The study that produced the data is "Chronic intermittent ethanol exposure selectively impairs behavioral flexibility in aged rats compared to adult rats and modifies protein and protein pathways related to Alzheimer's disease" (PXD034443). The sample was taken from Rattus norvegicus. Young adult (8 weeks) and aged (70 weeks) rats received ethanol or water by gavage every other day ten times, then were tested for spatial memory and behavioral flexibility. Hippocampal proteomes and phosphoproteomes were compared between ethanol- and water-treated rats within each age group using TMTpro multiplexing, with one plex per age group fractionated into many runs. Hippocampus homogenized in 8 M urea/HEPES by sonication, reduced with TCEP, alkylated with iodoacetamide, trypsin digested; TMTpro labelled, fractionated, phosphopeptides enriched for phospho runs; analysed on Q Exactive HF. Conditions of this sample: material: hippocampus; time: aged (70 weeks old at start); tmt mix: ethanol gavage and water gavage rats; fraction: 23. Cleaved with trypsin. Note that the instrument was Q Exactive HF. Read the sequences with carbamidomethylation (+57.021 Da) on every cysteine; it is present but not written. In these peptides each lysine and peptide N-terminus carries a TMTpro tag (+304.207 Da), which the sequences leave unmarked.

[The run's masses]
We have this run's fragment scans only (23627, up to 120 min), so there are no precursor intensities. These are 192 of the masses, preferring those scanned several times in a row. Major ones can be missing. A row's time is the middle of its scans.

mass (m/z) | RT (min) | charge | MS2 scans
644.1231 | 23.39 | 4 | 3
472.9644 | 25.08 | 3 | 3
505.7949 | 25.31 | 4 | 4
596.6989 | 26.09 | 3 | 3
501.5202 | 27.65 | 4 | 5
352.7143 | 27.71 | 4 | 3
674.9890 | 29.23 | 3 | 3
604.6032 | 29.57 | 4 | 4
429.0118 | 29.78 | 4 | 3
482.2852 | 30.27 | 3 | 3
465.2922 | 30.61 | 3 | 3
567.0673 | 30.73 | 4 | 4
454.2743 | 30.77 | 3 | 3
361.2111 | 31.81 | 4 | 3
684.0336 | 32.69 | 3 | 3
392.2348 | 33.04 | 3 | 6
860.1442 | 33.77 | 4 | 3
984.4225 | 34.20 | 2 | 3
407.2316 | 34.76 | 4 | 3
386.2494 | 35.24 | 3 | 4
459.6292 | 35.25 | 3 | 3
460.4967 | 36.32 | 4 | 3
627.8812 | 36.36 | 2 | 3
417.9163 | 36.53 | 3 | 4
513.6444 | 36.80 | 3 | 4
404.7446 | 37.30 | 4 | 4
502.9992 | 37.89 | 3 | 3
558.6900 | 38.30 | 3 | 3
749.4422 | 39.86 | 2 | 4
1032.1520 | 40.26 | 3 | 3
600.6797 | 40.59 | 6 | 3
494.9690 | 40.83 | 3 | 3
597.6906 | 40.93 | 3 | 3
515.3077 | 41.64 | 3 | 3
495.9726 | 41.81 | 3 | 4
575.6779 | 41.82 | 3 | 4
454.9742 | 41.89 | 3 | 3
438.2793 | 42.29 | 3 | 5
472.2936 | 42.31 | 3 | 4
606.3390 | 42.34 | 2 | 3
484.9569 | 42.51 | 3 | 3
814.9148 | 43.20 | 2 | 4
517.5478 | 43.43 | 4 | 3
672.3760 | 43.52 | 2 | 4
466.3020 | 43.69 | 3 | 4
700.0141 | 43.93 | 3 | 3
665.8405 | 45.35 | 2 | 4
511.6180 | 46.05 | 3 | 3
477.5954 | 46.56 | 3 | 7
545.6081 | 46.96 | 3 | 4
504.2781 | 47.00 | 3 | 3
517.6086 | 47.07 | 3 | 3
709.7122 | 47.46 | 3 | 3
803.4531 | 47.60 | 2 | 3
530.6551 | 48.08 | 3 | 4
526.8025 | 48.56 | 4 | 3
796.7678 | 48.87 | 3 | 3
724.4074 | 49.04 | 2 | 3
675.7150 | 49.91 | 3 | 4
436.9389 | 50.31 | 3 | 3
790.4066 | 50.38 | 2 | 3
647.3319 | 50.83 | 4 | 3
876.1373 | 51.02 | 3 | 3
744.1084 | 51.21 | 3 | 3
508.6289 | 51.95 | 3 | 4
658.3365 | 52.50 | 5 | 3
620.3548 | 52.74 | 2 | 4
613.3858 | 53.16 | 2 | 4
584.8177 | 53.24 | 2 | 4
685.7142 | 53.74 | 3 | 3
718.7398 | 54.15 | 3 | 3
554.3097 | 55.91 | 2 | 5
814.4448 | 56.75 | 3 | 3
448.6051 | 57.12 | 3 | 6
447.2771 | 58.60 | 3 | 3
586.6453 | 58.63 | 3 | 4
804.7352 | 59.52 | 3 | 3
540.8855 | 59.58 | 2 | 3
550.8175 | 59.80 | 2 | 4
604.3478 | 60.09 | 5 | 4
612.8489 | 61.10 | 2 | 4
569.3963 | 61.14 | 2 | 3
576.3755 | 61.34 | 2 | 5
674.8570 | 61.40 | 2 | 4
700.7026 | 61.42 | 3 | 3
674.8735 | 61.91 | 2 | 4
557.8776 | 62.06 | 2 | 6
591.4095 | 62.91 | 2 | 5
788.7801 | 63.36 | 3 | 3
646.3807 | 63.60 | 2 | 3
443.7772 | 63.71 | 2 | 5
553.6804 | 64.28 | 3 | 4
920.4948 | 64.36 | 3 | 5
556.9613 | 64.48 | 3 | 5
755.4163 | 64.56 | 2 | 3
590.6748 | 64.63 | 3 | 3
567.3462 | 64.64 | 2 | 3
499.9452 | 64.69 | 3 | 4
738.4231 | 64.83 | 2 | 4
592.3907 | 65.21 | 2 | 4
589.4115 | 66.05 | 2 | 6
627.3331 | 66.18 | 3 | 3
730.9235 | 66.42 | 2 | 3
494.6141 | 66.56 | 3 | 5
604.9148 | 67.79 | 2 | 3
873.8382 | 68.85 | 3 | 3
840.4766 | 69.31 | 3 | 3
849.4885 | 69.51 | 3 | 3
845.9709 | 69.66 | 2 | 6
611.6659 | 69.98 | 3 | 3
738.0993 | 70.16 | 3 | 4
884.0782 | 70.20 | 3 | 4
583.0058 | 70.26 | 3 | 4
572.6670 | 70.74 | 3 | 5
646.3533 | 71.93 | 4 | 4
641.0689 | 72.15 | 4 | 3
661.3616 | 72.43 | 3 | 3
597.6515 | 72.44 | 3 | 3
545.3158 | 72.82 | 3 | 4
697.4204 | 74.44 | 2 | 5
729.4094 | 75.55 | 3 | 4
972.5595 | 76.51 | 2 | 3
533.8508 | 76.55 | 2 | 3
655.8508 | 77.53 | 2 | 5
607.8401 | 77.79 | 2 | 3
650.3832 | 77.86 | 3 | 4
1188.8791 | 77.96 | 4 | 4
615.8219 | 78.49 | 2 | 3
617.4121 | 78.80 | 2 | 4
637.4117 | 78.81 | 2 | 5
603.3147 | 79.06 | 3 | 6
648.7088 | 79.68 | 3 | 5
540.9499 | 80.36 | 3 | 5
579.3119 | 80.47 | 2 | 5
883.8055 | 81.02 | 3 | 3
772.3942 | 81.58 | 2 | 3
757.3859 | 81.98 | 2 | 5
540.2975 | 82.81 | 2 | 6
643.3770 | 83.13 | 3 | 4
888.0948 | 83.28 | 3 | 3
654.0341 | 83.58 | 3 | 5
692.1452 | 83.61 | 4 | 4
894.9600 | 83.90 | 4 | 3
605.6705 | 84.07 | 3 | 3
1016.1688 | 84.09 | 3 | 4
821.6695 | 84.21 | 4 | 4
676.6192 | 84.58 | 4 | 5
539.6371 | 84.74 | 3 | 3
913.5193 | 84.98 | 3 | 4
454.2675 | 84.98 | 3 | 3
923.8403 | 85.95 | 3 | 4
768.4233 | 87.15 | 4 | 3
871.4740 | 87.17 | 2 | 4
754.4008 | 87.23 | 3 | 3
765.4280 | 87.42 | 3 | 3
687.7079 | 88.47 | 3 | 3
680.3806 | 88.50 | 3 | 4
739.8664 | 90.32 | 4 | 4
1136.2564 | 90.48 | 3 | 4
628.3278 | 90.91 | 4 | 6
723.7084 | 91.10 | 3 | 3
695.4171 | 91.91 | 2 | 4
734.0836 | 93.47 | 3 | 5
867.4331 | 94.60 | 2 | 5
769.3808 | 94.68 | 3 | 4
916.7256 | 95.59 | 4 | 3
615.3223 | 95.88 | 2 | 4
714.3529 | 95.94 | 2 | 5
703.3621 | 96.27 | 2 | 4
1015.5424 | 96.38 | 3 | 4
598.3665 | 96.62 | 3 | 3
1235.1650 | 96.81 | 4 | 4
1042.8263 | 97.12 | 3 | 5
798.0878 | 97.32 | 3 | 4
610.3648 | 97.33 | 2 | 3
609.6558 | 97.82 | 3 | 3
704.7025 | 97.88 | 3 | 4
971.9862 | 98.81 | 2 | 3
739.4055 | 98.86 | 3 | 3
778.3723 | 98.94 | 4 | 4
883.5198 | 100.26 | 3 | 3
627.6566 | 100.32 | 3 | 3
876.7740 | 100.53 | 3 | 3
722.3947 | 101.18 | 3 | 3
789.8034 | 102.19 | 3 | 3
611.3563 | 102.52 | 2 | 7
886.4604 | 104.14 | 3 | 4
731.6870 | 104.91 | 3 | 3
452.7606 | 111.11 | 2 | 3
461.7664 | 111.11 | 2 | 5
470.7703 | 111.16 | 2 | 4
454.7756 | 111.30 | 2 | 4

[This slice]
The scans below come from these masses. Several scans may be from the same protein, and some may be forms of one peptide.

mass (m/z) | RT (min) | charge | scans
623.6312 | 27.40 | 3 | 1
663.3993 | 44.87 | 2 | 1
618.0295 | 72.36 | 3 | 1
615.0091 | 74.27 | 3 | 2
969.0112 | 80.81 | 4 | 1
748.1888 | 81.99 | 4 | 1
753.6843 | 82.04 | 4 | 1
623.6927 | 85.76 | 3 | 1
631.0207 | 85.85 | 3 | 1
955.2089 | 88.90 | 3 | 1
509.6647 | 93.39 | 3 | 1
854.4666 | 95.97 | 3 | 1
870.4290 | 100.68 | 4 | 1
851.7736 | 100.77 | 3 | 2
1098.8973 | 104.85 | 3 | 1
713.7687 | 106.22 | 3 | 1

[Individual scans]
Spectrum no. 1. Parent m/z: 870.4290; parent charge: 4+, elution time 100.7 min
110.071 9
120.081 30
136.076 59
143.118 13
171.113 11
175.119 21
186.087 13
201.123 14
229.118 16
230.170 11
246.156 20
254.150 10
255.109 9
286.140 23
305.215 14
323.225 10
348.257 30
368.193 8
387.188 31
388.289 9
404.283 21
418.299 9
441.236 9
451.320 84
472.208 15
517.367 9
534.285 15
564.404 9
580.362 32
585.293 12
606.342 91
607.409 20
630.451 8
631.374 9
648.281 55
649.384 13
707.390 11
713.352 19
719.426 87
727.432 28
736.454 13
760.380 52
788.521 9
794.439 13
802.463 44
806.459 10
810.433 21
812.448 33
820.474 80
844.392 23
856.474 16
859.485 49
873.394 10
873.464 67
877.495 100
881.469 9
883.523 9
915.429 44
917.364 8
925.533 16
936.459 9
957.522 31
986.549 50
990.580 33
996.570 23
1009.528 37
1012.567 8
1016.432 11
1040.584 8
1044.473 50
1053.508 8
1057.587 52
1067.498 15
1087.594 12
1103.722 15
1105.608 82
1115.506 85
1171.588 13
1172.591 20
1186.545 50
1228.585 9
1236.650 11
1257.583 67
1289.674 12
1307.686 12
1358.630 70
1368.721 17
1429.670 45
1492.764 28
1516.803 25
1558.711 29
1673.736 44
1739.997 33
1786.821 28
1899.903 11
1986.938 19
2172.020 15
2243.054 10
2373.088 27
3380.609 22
Top candidate: VSDITGLDMANASLLDEATAAAEAMQLCHR
Confidence in the match: 0.99
Close rivals: none found
Annotation: 877.495 b6; 606.342 b3; 719.426 b4; 1115.506 y9; 1105.608 b8; 820.474 b5; 1358.630 y12; 1257.583 y11; 1044.473 y8; 1186.545 y10; 859.485 b6-H2O; 1429.670 y13; 915.429 y7; 802.463 b5-H2O; 1673.736 y15; 990.580 b7; 387.188 int(DITG); 1558.711 y14; 1492.764 b12; 1786.821 y16; 844.392 y6; 286.140 int(GLD); 404.283 b1; 175.119 y1; 1986.938 y18; 713.352 y5; 229.118 int(DI); 472.208 y3; 2172.020 y20; 305.215 intact tag; 201.123 int(SL); 143.118 int(GL-CO); 186.087 int(AN); 585.293 y4; 1289.674 b10-H2O; 1087.594 b8-H2O; 1307.686 b10; 1899.903 y17; 1236.650 b9; 171.113 int(GL); 2243.054 y21; 110.071 Imm-H

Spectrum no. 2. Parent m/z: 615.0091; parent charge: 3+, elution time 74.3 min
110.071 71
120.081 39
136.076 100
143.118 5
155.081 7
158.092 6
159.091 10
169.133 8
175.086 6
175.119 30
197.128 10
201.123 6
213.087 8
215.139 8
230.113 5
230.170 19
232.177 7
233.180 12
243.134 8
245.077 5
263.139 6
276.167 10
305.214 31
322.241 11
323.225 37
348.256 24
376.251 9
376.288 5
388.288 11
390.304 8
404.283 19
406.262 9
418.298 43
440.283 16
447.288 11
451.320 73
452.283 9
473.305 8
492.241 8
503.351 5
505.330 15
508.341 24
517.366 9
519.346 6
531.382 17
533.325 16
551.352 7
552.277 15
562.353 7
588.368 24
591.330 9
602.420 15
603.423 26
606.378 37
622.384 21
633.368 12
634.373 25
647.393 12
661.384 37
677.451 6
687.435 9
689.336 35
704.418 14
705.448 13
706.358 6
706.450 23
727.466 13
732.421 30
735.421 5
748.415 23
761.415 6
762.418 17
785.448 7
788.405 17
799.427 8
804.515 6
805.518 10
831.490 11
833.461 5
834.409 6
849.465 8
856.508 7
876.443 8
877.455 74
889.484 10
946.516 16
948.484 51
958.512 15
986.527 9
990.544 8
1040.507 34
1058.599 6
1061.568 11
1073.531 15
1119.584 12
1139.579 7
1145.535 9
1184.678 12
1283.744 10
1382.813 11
Top candidate: TVTVVYDDSTGLIR
Confidence in the match: 0.99
Close rivals: none found
Annotation: 136.076 Imm-Y; 606.378 b3; 305.214 intact tag; 175.119 y1; 588.368 b3-H2O; 505.330 b2; 705.448 b4; 687.435 b4-H2O; 406.262 b1; 876.443 y8; 761.415 y7; 677.451 a4; 158.092 y1-NH3; 804.515 b5

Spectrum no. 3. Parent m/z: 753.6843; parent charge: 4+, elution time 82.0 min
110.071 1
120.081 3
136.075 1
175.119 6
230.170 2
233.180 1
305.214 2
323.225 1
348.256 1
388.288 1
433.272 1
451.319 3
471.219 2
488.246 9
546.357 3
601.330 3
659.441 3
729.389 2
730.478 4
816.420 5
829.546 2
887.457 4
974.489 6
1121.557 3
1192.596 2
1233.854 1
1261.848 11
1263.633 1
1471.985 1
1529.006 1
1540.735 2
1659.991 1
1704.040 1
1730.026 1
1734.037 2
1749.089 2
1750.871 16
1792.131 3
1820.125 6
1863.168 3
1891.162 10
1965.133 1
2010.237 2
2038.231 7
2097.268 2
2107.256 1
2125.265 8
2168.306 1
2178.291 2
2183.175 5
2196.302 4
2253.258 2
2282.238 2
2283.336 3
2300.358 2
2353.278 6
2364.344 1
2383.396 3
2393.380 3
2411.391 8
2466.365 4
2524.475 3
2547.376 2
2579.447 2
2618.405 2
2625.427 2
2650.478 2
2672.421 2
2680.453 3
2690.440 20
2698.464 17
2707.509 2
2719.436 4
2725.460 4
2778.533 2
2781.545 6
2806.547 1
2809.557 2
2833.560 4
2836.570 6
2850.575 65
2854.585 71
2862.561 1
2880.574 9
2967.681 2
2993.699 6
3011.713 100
Top candidate: no reliable match

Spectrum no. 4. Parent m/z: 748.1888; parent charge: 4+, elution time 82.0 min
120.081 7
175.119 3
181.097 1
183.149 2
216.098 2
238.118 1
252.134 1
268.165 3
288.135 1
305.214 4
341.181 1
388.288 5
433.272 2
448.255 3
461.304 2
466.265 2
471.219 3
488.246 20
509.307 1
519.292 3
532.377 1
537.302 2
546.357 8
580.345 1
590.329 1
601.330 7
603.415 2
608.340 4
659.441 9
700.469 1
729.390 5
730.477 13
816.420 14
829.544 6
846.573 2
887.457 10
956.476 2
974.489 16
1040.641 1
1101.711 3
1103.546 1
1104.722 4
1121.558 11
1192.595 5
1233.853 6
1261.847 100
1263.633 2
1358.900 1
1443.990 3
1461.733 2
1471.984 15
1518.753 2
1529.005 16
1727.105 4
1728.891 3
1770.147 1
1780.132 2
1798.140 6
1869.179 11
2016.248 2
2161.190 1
Top candidate: GALLAVKPLGPTAAFSASQIPSER
Confidence in the match: 0.99
Close rivals: none found
Annotation: 1261.847 b7; 488.246 y4; 1529.005 b10; 974.489 y9; 1471.984 b9; 816.420 y7; 730.477 b5; 1121.558 y10; 1869.179 b14; 887.457 y8; 659.441 b4; 546.357 b3; 601.330 y5; 120.081 Imm-F; 829.544 b6; 1233.853 a7; 1798.140 b13; 1192.595 y11; 729.390 y6; 305.214 intact tag; 1727.105 b12; 175.119 y1; 471.219 y4-NH3; 1443.990 a9; 268.165 int(PLG); 1728.891 y17; 603.415 int(AVK); 433.272 b2; 1263.633 y12; 537.302 int(PLGPTA); 1461.733 y14; 956.476 y9-H2O; 1780.132 b13-H2O; 2016.248 b15; 466.265 int(PLGPT); 1518.753 y15; 216.098 int(SQ); 1103.546 y10-H2O; 1770.147 a13; 532.377 int(VK); 1358.900 b8; 341.181 int(PTAA); 700.469 int(AVKP); 2161.190 y18

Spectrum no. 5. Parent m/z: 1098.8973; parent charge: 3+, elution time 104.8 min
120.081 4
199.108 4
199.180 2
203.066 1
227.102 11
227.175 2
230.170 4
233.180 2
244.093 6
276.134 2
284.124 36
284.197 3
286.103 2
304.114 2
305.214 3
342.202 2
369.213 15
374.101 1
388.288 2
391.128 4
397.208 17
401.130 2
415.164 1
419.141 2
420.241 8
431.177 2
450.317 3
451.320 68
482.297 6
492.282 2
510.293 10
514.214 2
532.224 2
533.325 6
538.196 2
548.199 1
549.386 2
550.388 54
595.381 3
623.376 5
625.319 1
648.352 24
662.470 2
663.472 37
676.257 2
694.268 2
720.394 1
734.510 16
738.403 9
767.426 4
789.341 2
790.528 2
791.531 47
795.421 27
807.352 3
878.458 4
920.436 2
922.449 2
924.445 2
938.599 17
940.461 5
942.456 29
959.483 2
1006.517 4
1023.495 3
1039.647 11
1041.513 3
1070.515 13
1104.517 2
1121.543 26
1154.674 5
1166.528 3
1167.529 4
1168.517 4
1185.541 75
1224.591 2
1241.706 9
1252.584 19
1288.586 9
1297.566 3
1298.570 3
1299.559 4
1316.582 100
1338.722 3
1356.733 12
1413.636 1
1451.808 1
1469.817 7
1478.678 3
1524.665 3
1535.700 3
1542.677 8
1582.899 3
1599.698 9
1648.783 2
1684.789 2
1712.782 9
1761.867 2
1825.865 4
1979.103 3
Top candidate: DLDFM(ox)QDMPEGLLLDSDTFGALVK
Confidence in the match: 0.99
Close rivals: none found
Annotation: 1316.582 b8; 1185.541 b7; 451.320 y1; 550.388 y2; 791.531 y5; 663.472 y3; 284.124 int(PEG); 942.456 b5; 795.421 b4; 1121.543 b7-CH4SO; 648.352 b3; 1252.584 b8-CH4SO; 397.208 int(PEGL); 938.599 y6; 734.510 y4; 1070.515 b6; 1356.733 y10; 227.102 int(PE); 1039.647 y7; 510.293 int(PEGLL); 1599.698 b11; 1712.782 b12; 1288.586 a8; 1241.706 y9; 420.241 b1; 1542.677 b10; 1469.817 y11; 244.093 int(QD); 533.325 b2; 1154.674 y8; 623.376 int(PEGLLL); 391.128 int(M(ox)QD); 878.458 b5-CH4SO; 1825.865 b13; 120.081 Imm-F; 1167.529 b7-H2O; 1006.517 b6-CH4SO; 767.426 a4; 199.108 int(PE-CO); 1168.517 b7-NH3; 1299.559 b8-NH3; 305.214 intact tag; 1298.570 b8-H2O; 1582.899 y12; 1979.103 y16; 284.197 int(GLL); 1524.665 b10-H2O; 1535.700 b11-CH4SO; 1478.678 b10-CH4SO; 1338.722 y10-H2O; 924.445 b5-H2O; 419.141 int(DSDT); 1648.783 b12-CH4SO; 538.196 int(DFM(ox)Q); 1684.789 a12; 199.180 int(LL-CO); 227.175 int(LL); 342.202 int(LLD); 276.134 int(FGA); 304.114 int(SDT); 431.177 int(LDSD); 1761.867 b13-CH4SO; 286.103 int(SDT-H2O); 1451.808 y11-H2O; 415.164 int(MPEG); 203.066 int(DS); 1413.636 b9

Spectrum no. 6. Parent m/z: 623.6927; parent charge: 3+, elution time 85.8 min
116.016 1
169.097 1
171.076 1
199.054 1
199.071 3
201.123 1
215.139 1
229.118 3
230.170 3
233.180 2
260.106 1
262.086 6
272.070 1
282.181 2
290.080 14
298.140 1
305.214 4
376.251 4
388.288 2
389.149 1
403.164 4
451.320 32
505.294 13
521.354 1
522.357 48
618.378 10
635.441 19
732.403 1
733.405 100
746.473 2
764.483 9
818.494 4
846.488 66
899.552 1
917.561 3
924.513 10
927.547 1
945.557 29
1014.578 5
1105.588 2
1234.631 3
Top candidate: AEIDLVCELAK
Confidence in the match: 0.99
Close rivals: none found
Annotation: 733.405 b4; 846.488 b5; 522.357 y2; 451.320 y1; 945.557 b6; 635.441 y3; 290.080 int(CE); 505.294 b2; 618.378 b3; 924.513 y5; 764.483 y4; 262.086 int(CE-CO); 376.251 b1; 818.494 a5; 403.164 int(CEL); 305.214 intact tag; 1234.631 b8; 229.118 int(ID); 917.561 a6; 746.473 y4-H2O; 1105.588 b7; 260.106 int(VC); 389.149 int(VCE); 272.070 int(CE-H2O); 201.123 int(ID-CO); 927.547 b6-H2O

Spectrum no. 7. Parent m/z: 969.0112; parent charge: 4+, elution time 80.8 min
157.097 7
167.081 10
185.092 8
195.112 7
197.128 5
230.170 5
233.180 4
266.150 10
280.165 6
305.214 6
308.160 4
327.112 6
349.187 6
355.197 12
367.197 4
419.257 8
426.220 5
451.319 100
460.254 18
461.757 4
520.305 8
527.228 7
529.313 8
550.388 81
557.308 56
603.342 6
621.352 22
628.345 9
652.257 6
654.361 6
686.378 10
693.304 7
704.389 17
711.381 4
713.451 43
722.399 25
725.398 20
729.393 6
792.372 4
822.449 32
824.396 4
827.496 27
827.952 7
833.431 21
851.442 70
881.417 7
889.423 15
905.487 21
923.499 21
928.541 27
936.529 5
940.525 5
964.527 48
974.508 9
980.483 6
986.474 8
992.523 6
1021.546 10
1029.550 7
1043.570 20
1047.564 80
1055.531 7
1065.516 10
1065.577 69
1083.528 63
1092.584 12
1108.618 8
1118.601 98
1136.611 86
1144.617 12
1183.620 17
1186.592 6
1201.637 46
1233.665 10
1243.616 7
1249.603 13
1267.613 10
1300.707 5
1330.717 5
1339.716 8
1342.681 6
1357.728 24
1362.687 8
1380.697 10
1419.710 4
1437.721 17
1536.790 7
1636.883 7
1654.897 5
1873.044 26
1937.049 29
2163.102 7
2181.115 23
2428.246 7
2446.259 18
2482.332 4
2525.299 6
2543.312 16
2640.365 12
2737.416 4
Top candidate: NTTTELTAPPPPPAPPATCPSLGVGTDTNYVK
Confidence in the match: 0.99
Close rivals: none found
Annotation: 451.319 y1; 1118.601 b8-H2O; 1136.611 b8; 550.388 y2; 1047.564 b7-H2O; 851.442 b5; 1065.577 b7; 557.308 int(PPPPPA); 964.527 b6; 1201.637 y8; 713.451 y3; 827.496 y4; 928.541 y5; 722.399 b4; 1357.728 y10; 2181.115 y18; 621.352 b3; 833.431 b5-H2O; 1043.570 y6; 2446.259 y21; 460.254 int(PPPPA); 704.389 b4-H2O; 1183.620 y8-H2O; 2543.312 y22; 1144.617 y7; 355.197 int(PSLG); 2640.365 y23; 1233.665 b9; 167.081 int(PS-H2O); 266.150 int(APP); 520.305 b2; 419.257 b1; 185.092 int(PS); 1339.716 y10-H2O; 1108.618 a8; 157.097 int(GV); 1636.883 y13-H2O; 195.112 int(PP); 2163.102 y18-H2O; 827.952 y13 2+; 527.228 int(PPATC); 2428.246 y21-H2O; 2525.299 y22-H2O; 305.214 intact tag; 603.342 b3-H2O; 936.529 a6; 1330.717 b10; 1300.707 y9; 1654.897 y13; 367.197 int(TAPP); 2737.416 y24

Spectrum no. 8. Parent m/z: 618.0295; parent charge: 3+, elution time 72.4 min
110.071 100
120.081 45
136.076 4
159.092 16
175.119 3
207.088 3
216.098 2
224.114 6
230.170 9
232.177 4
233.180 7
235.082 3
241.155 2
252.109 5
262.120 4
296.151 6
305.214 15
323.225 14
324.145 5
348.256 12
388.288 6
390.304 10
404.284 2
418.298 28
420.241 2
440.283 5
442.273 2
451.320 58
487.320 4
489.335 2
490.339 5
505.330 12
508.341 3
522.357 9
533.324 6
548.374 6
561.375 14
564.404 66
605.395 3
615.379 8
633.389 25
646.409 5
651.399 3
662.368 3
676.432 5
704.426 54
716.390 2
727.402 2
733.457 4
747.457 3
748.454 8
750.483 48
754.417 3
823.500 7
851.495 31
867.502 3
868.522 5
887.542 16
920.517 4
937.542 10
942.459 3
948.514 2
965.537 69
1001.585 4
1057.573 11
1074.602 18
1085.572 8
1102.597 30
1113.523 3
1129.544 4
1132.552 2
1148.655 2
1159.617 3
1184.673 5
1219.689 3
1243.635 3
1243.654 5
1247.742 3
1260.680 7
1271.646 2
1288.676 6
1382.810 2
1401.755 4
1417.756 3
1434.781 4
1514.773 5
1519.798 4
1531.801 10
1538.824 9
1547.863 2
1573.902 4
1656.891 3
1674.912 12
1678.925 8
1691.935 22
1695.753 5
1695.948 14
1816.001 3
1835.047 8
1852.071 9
Top candidate: LSQAFNHWLK
Confidence in the match: 0.99
Close rivals: none found
Annotation: 110.071 Imm-H; 965.537 b6; 564.404 y2; 451.320 y1; 704.426 b4; 750.483 y3; 120.081 Imm-F; 851.495 b5; 1102.597 b7; 418.298 b1; 633.389 b3; 1074.602 a7; 159.092 Imm-W; 887.542 y4; 305.214 intact tag; 505.330 b2; 390.304 a1; 937.542 a6; 1852.071 parent; 1085.572 b7-NH3; 615.379 b3-H2O; 823.500 a5; 1260.680 a8; 296.151 int(HW-CO); 1288.676 b8; 224.114 int(NH-CO); 676.432 a4; 252.109 int(NH); 324.145 int(HW); 1401.755 b9; 733.457 y3-NH3; 1434.781 y9; 1001.585 y5; 487.320 b2-H2O; 262.120 int(FN); 605.395 a3; 1417.756 y9-NH3; 1219.689 y7; 216.098 int(SQ); 1271.646 b8-NH3; 1148.655 y6; 948.514 b6-NH3

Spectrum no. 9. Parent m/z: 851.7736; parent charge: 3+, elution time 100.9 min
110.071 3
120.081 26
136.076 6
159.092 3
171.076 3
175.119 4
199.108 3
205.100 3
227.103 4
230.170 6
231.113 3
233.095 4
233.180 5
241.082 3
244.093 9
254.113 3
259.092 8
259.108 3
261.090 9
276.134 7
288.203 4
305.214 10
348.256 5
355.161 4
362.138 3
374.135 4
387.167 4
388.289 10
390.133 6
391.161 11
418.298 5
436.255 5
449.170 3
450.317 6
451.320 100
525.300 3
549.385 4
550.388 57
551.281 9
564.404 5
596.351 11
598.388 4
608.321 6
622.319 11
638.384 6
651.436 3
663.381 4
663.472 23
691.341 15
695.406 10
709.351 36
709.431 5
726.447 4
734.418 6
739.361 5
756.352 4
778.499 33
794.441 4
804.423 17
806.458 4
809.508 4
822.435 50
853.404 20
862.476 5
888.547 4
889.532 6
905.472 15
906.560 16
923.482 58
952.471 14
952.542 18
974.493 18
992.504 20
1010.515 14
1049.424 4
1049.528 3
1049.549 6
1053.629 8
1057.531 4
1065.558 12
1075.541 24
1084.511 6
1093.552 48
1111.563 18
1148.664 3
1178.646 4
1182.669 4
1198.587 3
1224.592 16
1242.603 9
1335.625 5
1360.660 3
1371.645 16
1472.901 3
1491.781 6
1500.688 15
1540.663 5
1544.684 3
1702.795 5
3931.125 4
Top candidate: MDASLTSTMEEFQDLVK
Confidence in the match: 0.99
Close rivals: none found
Annotation: 451.320 y1; 923.482 b6; 550.388 y2; 822.435 b5; 1093.552 b8-H2O; 709.351 b4; 778.499 y4; 120.081 Imm-F; 663.472 y3; 992.504 b7-H2O; 1111.563 b8; 804.423 b5-H2O; 906.560 y5; 1371.645 b10; 1224.592 b9-H2O; 1500.688 b11; 691.341 b4-H2O; 905.472 b6-H2O; 1010.515 b7; 622.319 b3; 391.161 int(FQD); 305.214 intact tag; 1242.603 b9; 551.281 b2; 244.093 int(QD); 261.090 int(ME); 259.092 int(EE); 1053.629 y6; 276.134 int(FQ); 889.532 y5-NH3; 390.133 int(MEE); 436.255 b1; 888.547 y5-H2O; 794.441 a5; 233.095 int(TM); 1182.669 y7; 362.138 int(TME); 241.082 int(EE-H2O); 449.170 int(STME); 205.100 int(TM-CO)

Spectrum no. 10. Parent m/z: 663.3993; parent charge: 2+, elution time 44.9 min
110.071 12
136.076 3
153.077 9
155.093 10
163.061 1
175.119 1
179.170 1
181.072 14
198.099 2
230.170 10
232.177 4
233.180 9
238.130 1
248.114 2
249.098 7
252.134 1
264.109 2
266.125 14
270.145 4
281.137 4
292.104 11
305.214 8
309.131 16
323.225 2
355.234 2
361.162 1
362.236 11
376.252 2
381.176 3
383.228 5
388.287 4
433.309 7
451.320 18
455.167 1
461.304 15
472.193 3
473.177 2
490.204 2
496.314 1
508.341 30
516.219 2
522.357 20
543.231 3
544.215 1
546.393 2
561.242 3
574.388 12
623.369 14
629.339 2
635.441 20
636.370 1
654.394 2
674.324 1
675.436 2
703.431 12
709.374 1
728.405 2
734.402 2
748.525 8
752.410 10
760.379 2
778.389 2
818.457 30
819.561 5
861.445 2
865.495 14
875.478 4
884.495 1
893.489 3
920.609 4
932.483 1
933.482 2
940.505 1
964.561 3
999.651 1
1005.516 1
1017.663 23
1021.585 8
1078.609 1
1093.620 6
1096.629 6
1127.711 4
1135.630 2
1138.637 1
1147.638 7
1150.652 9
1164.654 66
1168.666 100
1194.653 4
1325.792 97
Top candidate: GVLEDGK
Confidence in the match: 0.99
Close rivals: none found
Annotation: 1325.792 parent; 818.457 b5; 508.341 y2; 451.320 y1; 461.304 b2; 623.369 y3; 865.495 y5; 703.431 b4; 574.388 b3; 362.236 b1; 752.410 y4; 305.214 intact tag; 433.309 a2; 875.478 b6; 964.561 y6; 654.394 parent-H2O 2+; 675.436 a4; 546.393 a3; 734.402 y4-H2O

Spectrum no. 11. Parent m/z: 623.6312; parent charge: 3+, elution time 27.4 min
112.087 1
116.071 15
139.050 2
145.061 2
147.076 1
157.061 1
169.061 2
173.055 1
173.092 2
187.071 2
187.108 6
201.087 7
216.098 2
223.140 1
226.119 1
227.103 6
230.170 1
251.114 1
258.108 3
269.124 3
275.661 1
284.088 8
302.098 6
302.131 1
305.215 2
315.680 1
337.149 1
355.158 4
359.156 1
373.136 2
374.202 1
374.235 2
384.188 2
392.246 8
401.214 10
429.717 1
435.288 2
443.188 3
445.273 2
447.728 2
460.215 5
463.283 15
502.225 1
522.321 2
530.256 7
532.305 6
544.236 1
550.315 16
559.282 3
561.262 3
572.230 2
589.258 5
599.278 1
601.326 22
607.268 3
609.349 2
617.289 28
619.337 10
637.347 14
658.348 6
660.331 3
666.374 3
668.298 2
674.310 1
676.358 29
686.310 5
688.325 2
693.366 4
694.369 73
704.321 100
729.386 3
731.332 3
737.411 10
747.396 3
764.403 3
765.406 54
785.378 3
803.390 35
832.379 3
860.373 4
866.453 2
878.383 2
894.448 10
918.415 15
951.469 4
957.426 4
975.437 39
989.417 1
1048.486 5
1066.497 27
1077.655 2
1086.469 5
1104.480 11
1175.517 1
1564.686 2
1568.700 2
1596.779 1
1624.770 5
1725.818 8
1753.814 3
Top candidate: SASSGAEGDVSSEREP
Confidence in the match: 0.99
Close rivals: none found
Annotation: 704.321 y6; 694.369 b5; 765.406 b6; 975.437 y9; 803.390 y7; 676.358 b5-H2O; 617.289 y5; 1066.497 b9; 550.315 b3; 918.415 y8; 116.071 y1; 463.283 b2; 637.347 b4; 1104.480 y10; 737.411 a6; 619.337 b4-H2O; 401.214 y3; 894.448 b7; 1725.818 a15; 392.246 b1; 284.088 int(EGD-H2O); 201.087 int(AE); 530.256 y4; 227.103 y2-H2O; 187.108 int(VS); 532.305 b3-H2O; 302.098 int(EGD); 1086.469 y10-H2O; 686.310 y6-H2O; 460.215 int(SSER); 1624.770 b14; 1048.486 b9-H2O; 951.469 b8; 957.426 y9-H2O; 258.108 int(GAE); 1753.814 b15; 785.378 y7-H2O; 747.396 b6-H2O; 666.374 a5; 145.061 int(SG); 609.349 a4; 445.273 b2-H2O; 169.061 int(EG-H2O); 866.453 a7; 522.321 a3; 373.136 int(AEGD); 173.092 int(AE-CO); 305.215 intact tag; 216.098 int(SGA); 435.288 a2; 384.188 y3-NH3; 187.071 int(EG); 173.055 int(GD); 1175.517 y11; 599.278 y5-H2O; 502.225 int(SERE); 1596.779 a14; 112.087 Imm-R-NH3; 359.156 int(GDVS); 544.236 y10-NH3 2+

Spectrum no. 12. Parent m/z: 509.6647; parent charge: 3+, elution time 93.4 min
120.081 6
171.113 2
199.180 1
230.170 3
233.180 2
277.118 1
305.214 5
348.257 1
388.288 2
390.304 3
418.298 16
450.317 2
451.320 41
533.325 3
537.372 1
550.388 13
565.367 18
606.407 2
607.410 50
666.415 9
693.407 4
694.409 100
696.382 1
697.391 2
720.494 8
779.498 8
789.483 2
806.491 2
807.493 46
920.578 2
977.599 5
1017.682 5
Top candidate: LFEIIGVK
Confidence in the match: 0.99
Close rivals: none found
Annotation: 694.409 b3; 607.410 y3; 807.493 b4; 451.320 y1; 565.367 b2; 418.298 b1; 550.388 y2; 666.415 a3; 779.498 a4; 720.494 y4; 120.081 Imm-F; 305.214 intact tag; 977.599 b6; 390.304 a1; 920.578 b5; 171.113 int(IG); 789.483 b4-H2O; 537.372 a2; 277.118 int(FE)

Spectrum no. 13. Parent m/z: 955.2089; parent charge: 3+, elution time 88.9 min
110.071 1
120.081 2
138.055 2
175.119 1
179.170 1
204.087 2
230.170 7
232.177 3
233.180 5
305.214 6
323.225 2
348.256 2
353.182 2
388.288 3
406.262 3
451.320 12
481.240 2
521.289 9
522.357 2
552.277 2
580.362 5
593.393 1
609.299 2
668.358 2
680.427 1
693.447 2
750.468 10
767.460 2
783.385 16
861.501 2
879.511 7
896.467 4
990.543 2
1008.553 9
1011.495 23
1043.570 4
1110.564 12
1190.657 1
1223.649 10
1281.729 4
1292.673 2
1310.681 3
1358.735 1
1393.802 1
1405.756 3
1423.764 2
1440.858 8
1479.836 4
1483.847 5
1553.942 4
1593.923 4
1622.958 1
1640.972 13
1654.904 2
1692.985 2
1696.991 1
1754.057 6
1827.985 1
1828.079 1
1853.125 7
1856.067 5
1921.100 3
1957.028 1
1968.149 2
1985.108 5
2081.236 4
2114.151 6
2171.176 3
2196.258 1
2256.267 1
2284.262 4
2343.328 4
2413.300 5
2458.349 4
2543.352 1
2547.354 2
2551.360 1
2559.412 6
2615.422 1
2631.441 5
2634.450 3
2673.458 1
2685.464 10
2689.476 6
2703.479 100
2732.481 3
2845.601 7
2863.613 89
Top candidate: TDFDLDVISLKEEGLEK
Confidence in the match: 0.99
Close rivals: none found
Annotation: 2863.613 parent; 1011.495 b6; 783.385 b4; 1640.972 y9; 1110.564 b7; 451.320 y1; 750.468 y4; 1223.649 b8; 521.289 b2; 1008.553 y6; 1440.858 y7; 1853.125 y11; 879.511 y5; 2114.151 b13; 305.214 intact tag; 1754.057 y10; 1856.067 b11; 580.362 y2; 1985.108 b12; 2413.300 b16; 896.467 b5; 2284.262 b15; 2081.236 y13; 1553.942 y8; 2343.328 y15; 2458.349 y16; 406.262 b1; 2171.176 b14; 1310.681 b9; 1405.756 b10-H2O; 1292.673 b9-H2O; 668.358 b3; 693.447 y3; 990.543 y6-H2O; 861.501 y5-H2O; 120.081 Imm-F; 1423.764 b10; 1968.149 y12; 2196.258 y14; 1828.079 a11; 1622.958 y9-H2O; 2256.267 a15

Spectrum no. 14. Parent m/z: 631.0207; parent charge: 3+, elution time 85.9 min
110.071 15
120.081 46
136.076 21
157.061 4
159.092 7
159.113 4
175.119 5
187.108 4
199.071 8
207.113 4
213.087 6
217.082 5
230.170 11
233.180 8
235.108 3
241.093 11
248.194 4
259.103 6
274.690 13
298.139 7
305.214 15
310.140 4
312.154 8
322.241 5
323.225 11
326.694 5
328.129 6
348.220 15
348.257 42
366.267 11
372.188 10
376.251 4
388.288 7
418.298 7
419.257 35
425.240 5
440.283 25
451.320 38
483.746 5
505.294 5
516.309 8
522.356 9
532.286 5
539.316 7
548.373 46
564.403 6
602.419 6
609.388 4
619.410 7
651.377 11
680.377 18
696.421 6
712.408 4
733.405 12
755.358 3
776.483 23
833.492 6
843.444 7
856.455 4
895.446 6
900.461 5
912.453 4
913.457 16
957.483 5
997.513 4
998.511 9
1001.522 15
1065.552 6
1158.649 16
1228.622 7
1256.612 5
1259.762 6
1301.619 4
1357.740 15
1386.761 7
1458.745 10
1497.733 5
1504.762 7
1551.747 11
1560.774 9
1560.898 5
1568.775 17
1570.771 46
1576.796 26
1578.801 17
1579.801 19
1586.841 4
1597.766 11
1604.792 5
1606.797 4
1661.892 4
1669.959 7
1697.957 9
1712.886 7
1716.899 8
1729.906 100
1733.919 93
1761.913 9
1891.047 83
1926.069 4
Top candidate: AEIDLVCELAK and a sodium ion in place of a proton (+21.982 Da), position not fixed by the fragments
Confidence in the match: 0.30
Close rivals: none found
Annotation: 1891.047 parent; 348.257 a1; 451.320 y1; 1158.649 y7; 305.214 intact tag; 733.405 b4; 522.356 y2; 1228.622 a8; 1386.761 y9; 505.294 b2; 1256.612 b8; 376.251 b1

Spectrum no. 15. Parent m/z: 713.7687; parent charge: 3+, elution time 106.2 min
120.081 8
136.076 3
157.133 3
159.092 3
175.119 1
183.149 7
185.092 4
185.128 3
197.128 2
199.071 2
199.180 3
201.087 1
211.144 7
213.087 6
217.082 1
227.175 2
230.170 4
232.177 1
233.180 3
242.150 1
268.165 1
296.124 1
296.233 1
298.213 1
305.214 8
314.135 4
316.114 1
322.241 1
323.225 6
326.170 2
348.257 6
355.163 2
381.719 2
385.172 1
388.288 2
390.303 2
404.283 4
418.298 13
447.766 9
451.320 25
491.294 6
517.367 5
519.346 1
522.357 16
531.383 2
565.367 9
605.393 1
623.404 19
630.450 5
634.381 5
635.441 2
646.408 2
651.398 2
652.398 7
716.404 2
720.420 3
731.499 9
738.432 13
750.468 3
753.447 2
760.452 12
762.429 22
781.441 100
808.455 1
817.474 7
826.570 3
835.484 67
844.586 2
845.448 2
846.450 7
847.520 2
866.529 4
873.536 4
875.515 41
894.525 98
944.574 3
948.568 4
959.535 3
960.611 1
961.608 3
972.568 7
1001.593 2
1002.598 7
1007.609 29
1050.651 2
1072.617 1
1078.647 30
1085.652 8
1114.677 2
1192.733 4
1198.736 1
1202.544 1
Top candidate: IFSELLALLPDTAK
Confidence in the match: 0.99
Close rivals: none found
Annotation: 781.441 b4; 894.525 b5; 835.484 y5; 1078.647 b7; 1007.609 b6; 451.320 y1; 623.404 y3; 522.357 y2; 738.432 y4; 418.298 b1; 565.367 b2; 305.214 intact tag; 120.081 Imm-F; 211.144 int(LP); 183.149 int(LP-CO); 652.398 b3; 817.474 y5-H2O; 213.087 int(PD); 866.529 a5; 948.568 y6; 185.092 int(PD-CO); 314.135 int(PDT); 185.128 int(LA); 157.133 int(LA-CO); 720.420 y4-H2O; 199.180 int(LL-CO); 753.447 a4; 390.303 a1; 326.170 int(LPD); 227.175 int(LL); 199.071 int(SE-H2O); 1050.651 a7; 1114.677 y8-H2O; 298.213 int(LLA); 217.082 int(SE); 605.393 y3-H2O; 296.124 int(PDT-H2O); 385.172 int(PDTA)

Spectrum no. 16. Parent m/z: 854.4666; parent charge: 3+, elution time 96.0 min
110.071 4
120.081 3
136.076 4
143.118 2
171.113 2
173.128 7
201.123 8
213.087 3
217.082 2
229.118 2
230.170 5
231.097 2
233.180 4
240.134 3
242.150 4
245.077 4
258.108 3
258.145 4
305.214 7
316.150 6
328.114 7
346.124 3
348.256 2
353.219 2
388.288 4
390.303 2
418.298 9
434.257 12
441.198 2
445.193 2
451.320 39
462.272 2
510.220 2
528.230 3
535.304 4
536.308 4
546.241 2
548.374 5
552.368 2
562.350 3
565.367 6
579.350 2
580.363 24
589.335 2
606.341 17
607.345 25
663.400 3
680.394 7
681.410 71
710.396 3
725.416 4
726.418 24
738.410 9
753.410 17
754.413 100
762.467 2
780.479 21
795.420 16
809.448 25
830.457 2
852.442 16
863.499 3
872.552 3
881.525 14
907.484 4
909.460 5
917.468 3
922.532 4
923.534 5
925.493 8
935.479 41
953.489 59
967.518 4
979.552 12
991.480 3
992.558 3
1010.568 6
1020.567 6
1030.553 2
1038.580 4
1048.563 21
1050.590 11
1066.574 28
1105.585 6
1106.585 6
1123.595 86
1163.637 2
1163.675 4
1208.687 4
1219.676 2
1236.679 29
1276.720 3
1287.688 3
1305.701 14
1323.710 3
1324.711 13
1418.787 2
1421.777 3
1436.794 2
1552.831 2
Top candidate: LFDDGTLGISLDETVTEK
Confidence in the match: 0.99
Close rivals: none found
Annotation: 1123.595 b8; 681.410 y3; 953.489 b6; 935.479 b6-H2O; 451.320 y1; 1236.679 b9; 1066.574 b7; 580.363 y2; 1048.563 b7-H2O; 780.479 y4; 795.420 b4; 852.442 b5; 1305.701 b10-H2O; 881.525 y5; 418.298 b1; 925.493 a6; 201.123 int(IS); 173.128 int(IS-CO); 328.114 int(DET-H2O); 305.214 intact tag; 680.394 b3; 1106.585 b8-H2O iso1; 316.150 int(SLD); 1105.585 b8-H2O; 565.367 b2; 1010.568 y6; 1038.580 a7; 245.077 int(DE); 1208.687 a9; 258.145 int(GIS); 1323.710 b10; 992.558 y6-H2O; 120.081 Imm-F; 562.350 y2-H2O; 240.134 int(GIS-H2O); 1421.777 y10-NH3; 663.400 y3-H2O; 346.124 int(DET); 213.087 int(ET-H2O); 143.118 int(LG-CO); 229.118 int(LD); 171.113 int(LG); 445.193 int(SLDE); 217.082 int(DE-CO); 1418.787 b11-H2O; 762.467 y4-H2O; 1436.794 b11; 390.303 a1; 231.097 int(ET)

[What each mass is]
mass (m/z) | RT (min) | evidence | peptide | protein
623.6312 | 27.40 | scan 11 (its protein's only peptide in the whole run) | SASSGAEGDVSSEREP | Dtd1 (rests on one peptide)
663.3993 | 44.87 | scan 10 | GVLEDGK | Dlgap4
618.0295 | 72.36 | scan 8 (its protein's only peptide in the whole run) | LSQAFNHWLK | Ggps1 (rests on one peptide)
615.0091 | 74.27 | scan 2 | TVTVVYDDSTGLIR | Grik2
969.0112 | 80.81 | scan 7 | NTTTELTAPPPPPAPPATCPSLGVGTDTNYVK | Dlgap4
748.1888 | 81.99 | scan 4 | GALLAVKPLGPTAAFSASQIPSER | Pip5k1c
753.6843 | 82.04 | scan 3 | unassigned | -
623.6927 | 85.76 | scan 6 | AEIDLVCELAK | Mthfd1l
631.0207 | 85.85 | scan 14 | AEIDLVCELAK and a sodium ion in place of a proton (+21.982 Da), position not fixed by the fragments (only a guess) | Mthfd1l, if the peptide is right
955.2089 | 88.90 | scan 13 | TDFDLDVISLKEEGLEK | Grik2
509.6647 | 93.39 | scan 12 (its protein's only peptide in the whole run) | LFEIIGVK | Tnfrsf21 (rests on one peptide)
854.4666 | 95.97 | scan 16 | LFDDGTLGISLDETVTEK | Gldc
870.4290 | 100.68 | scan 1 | VSDITGLDMANASLLDEATAAAEAMQLCHR | Gldc
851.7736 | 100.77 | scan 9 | MDASLTSTMEEFQDLVK | Rasgrp1
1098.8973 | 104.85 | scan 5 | DLDFM(ox)QDMPEGLLLDSDTFGALVK | Pip5k1c
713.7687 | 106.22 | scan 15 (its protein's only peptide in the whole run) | IFSELLALLPDTAK | Zfp598 (rests on one peptide)

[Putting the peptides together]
- Scans 1 and 16: 2 peptides of Glycine cleavage system P protein (Gldc, A0A8I6AWV3). These scans cover residues 187-216 and 466-483 of its 1012 residues.
- Scans 2 and 13: 2 peptides of Glutamate receptor ionotropic, kainate 2 (Grik2, P42260). These scans cover residues 171-184 and 385-401 of its 908 residues.
- Scans 4 and 5: 2 peptides of Phosphatidylinositol 4-phosphate 5-kinase type-1 gamma (Pip5k1c, Q5I6B8). These scans cover residues 277-300 and 460-483 of its 688 residues.
- Scans 7 and 10: 2 peptides of Disks large-associated protein 4 (Dlgap4, P97839). These scans cover residues 172-178 and 258-289 of its 992 residues.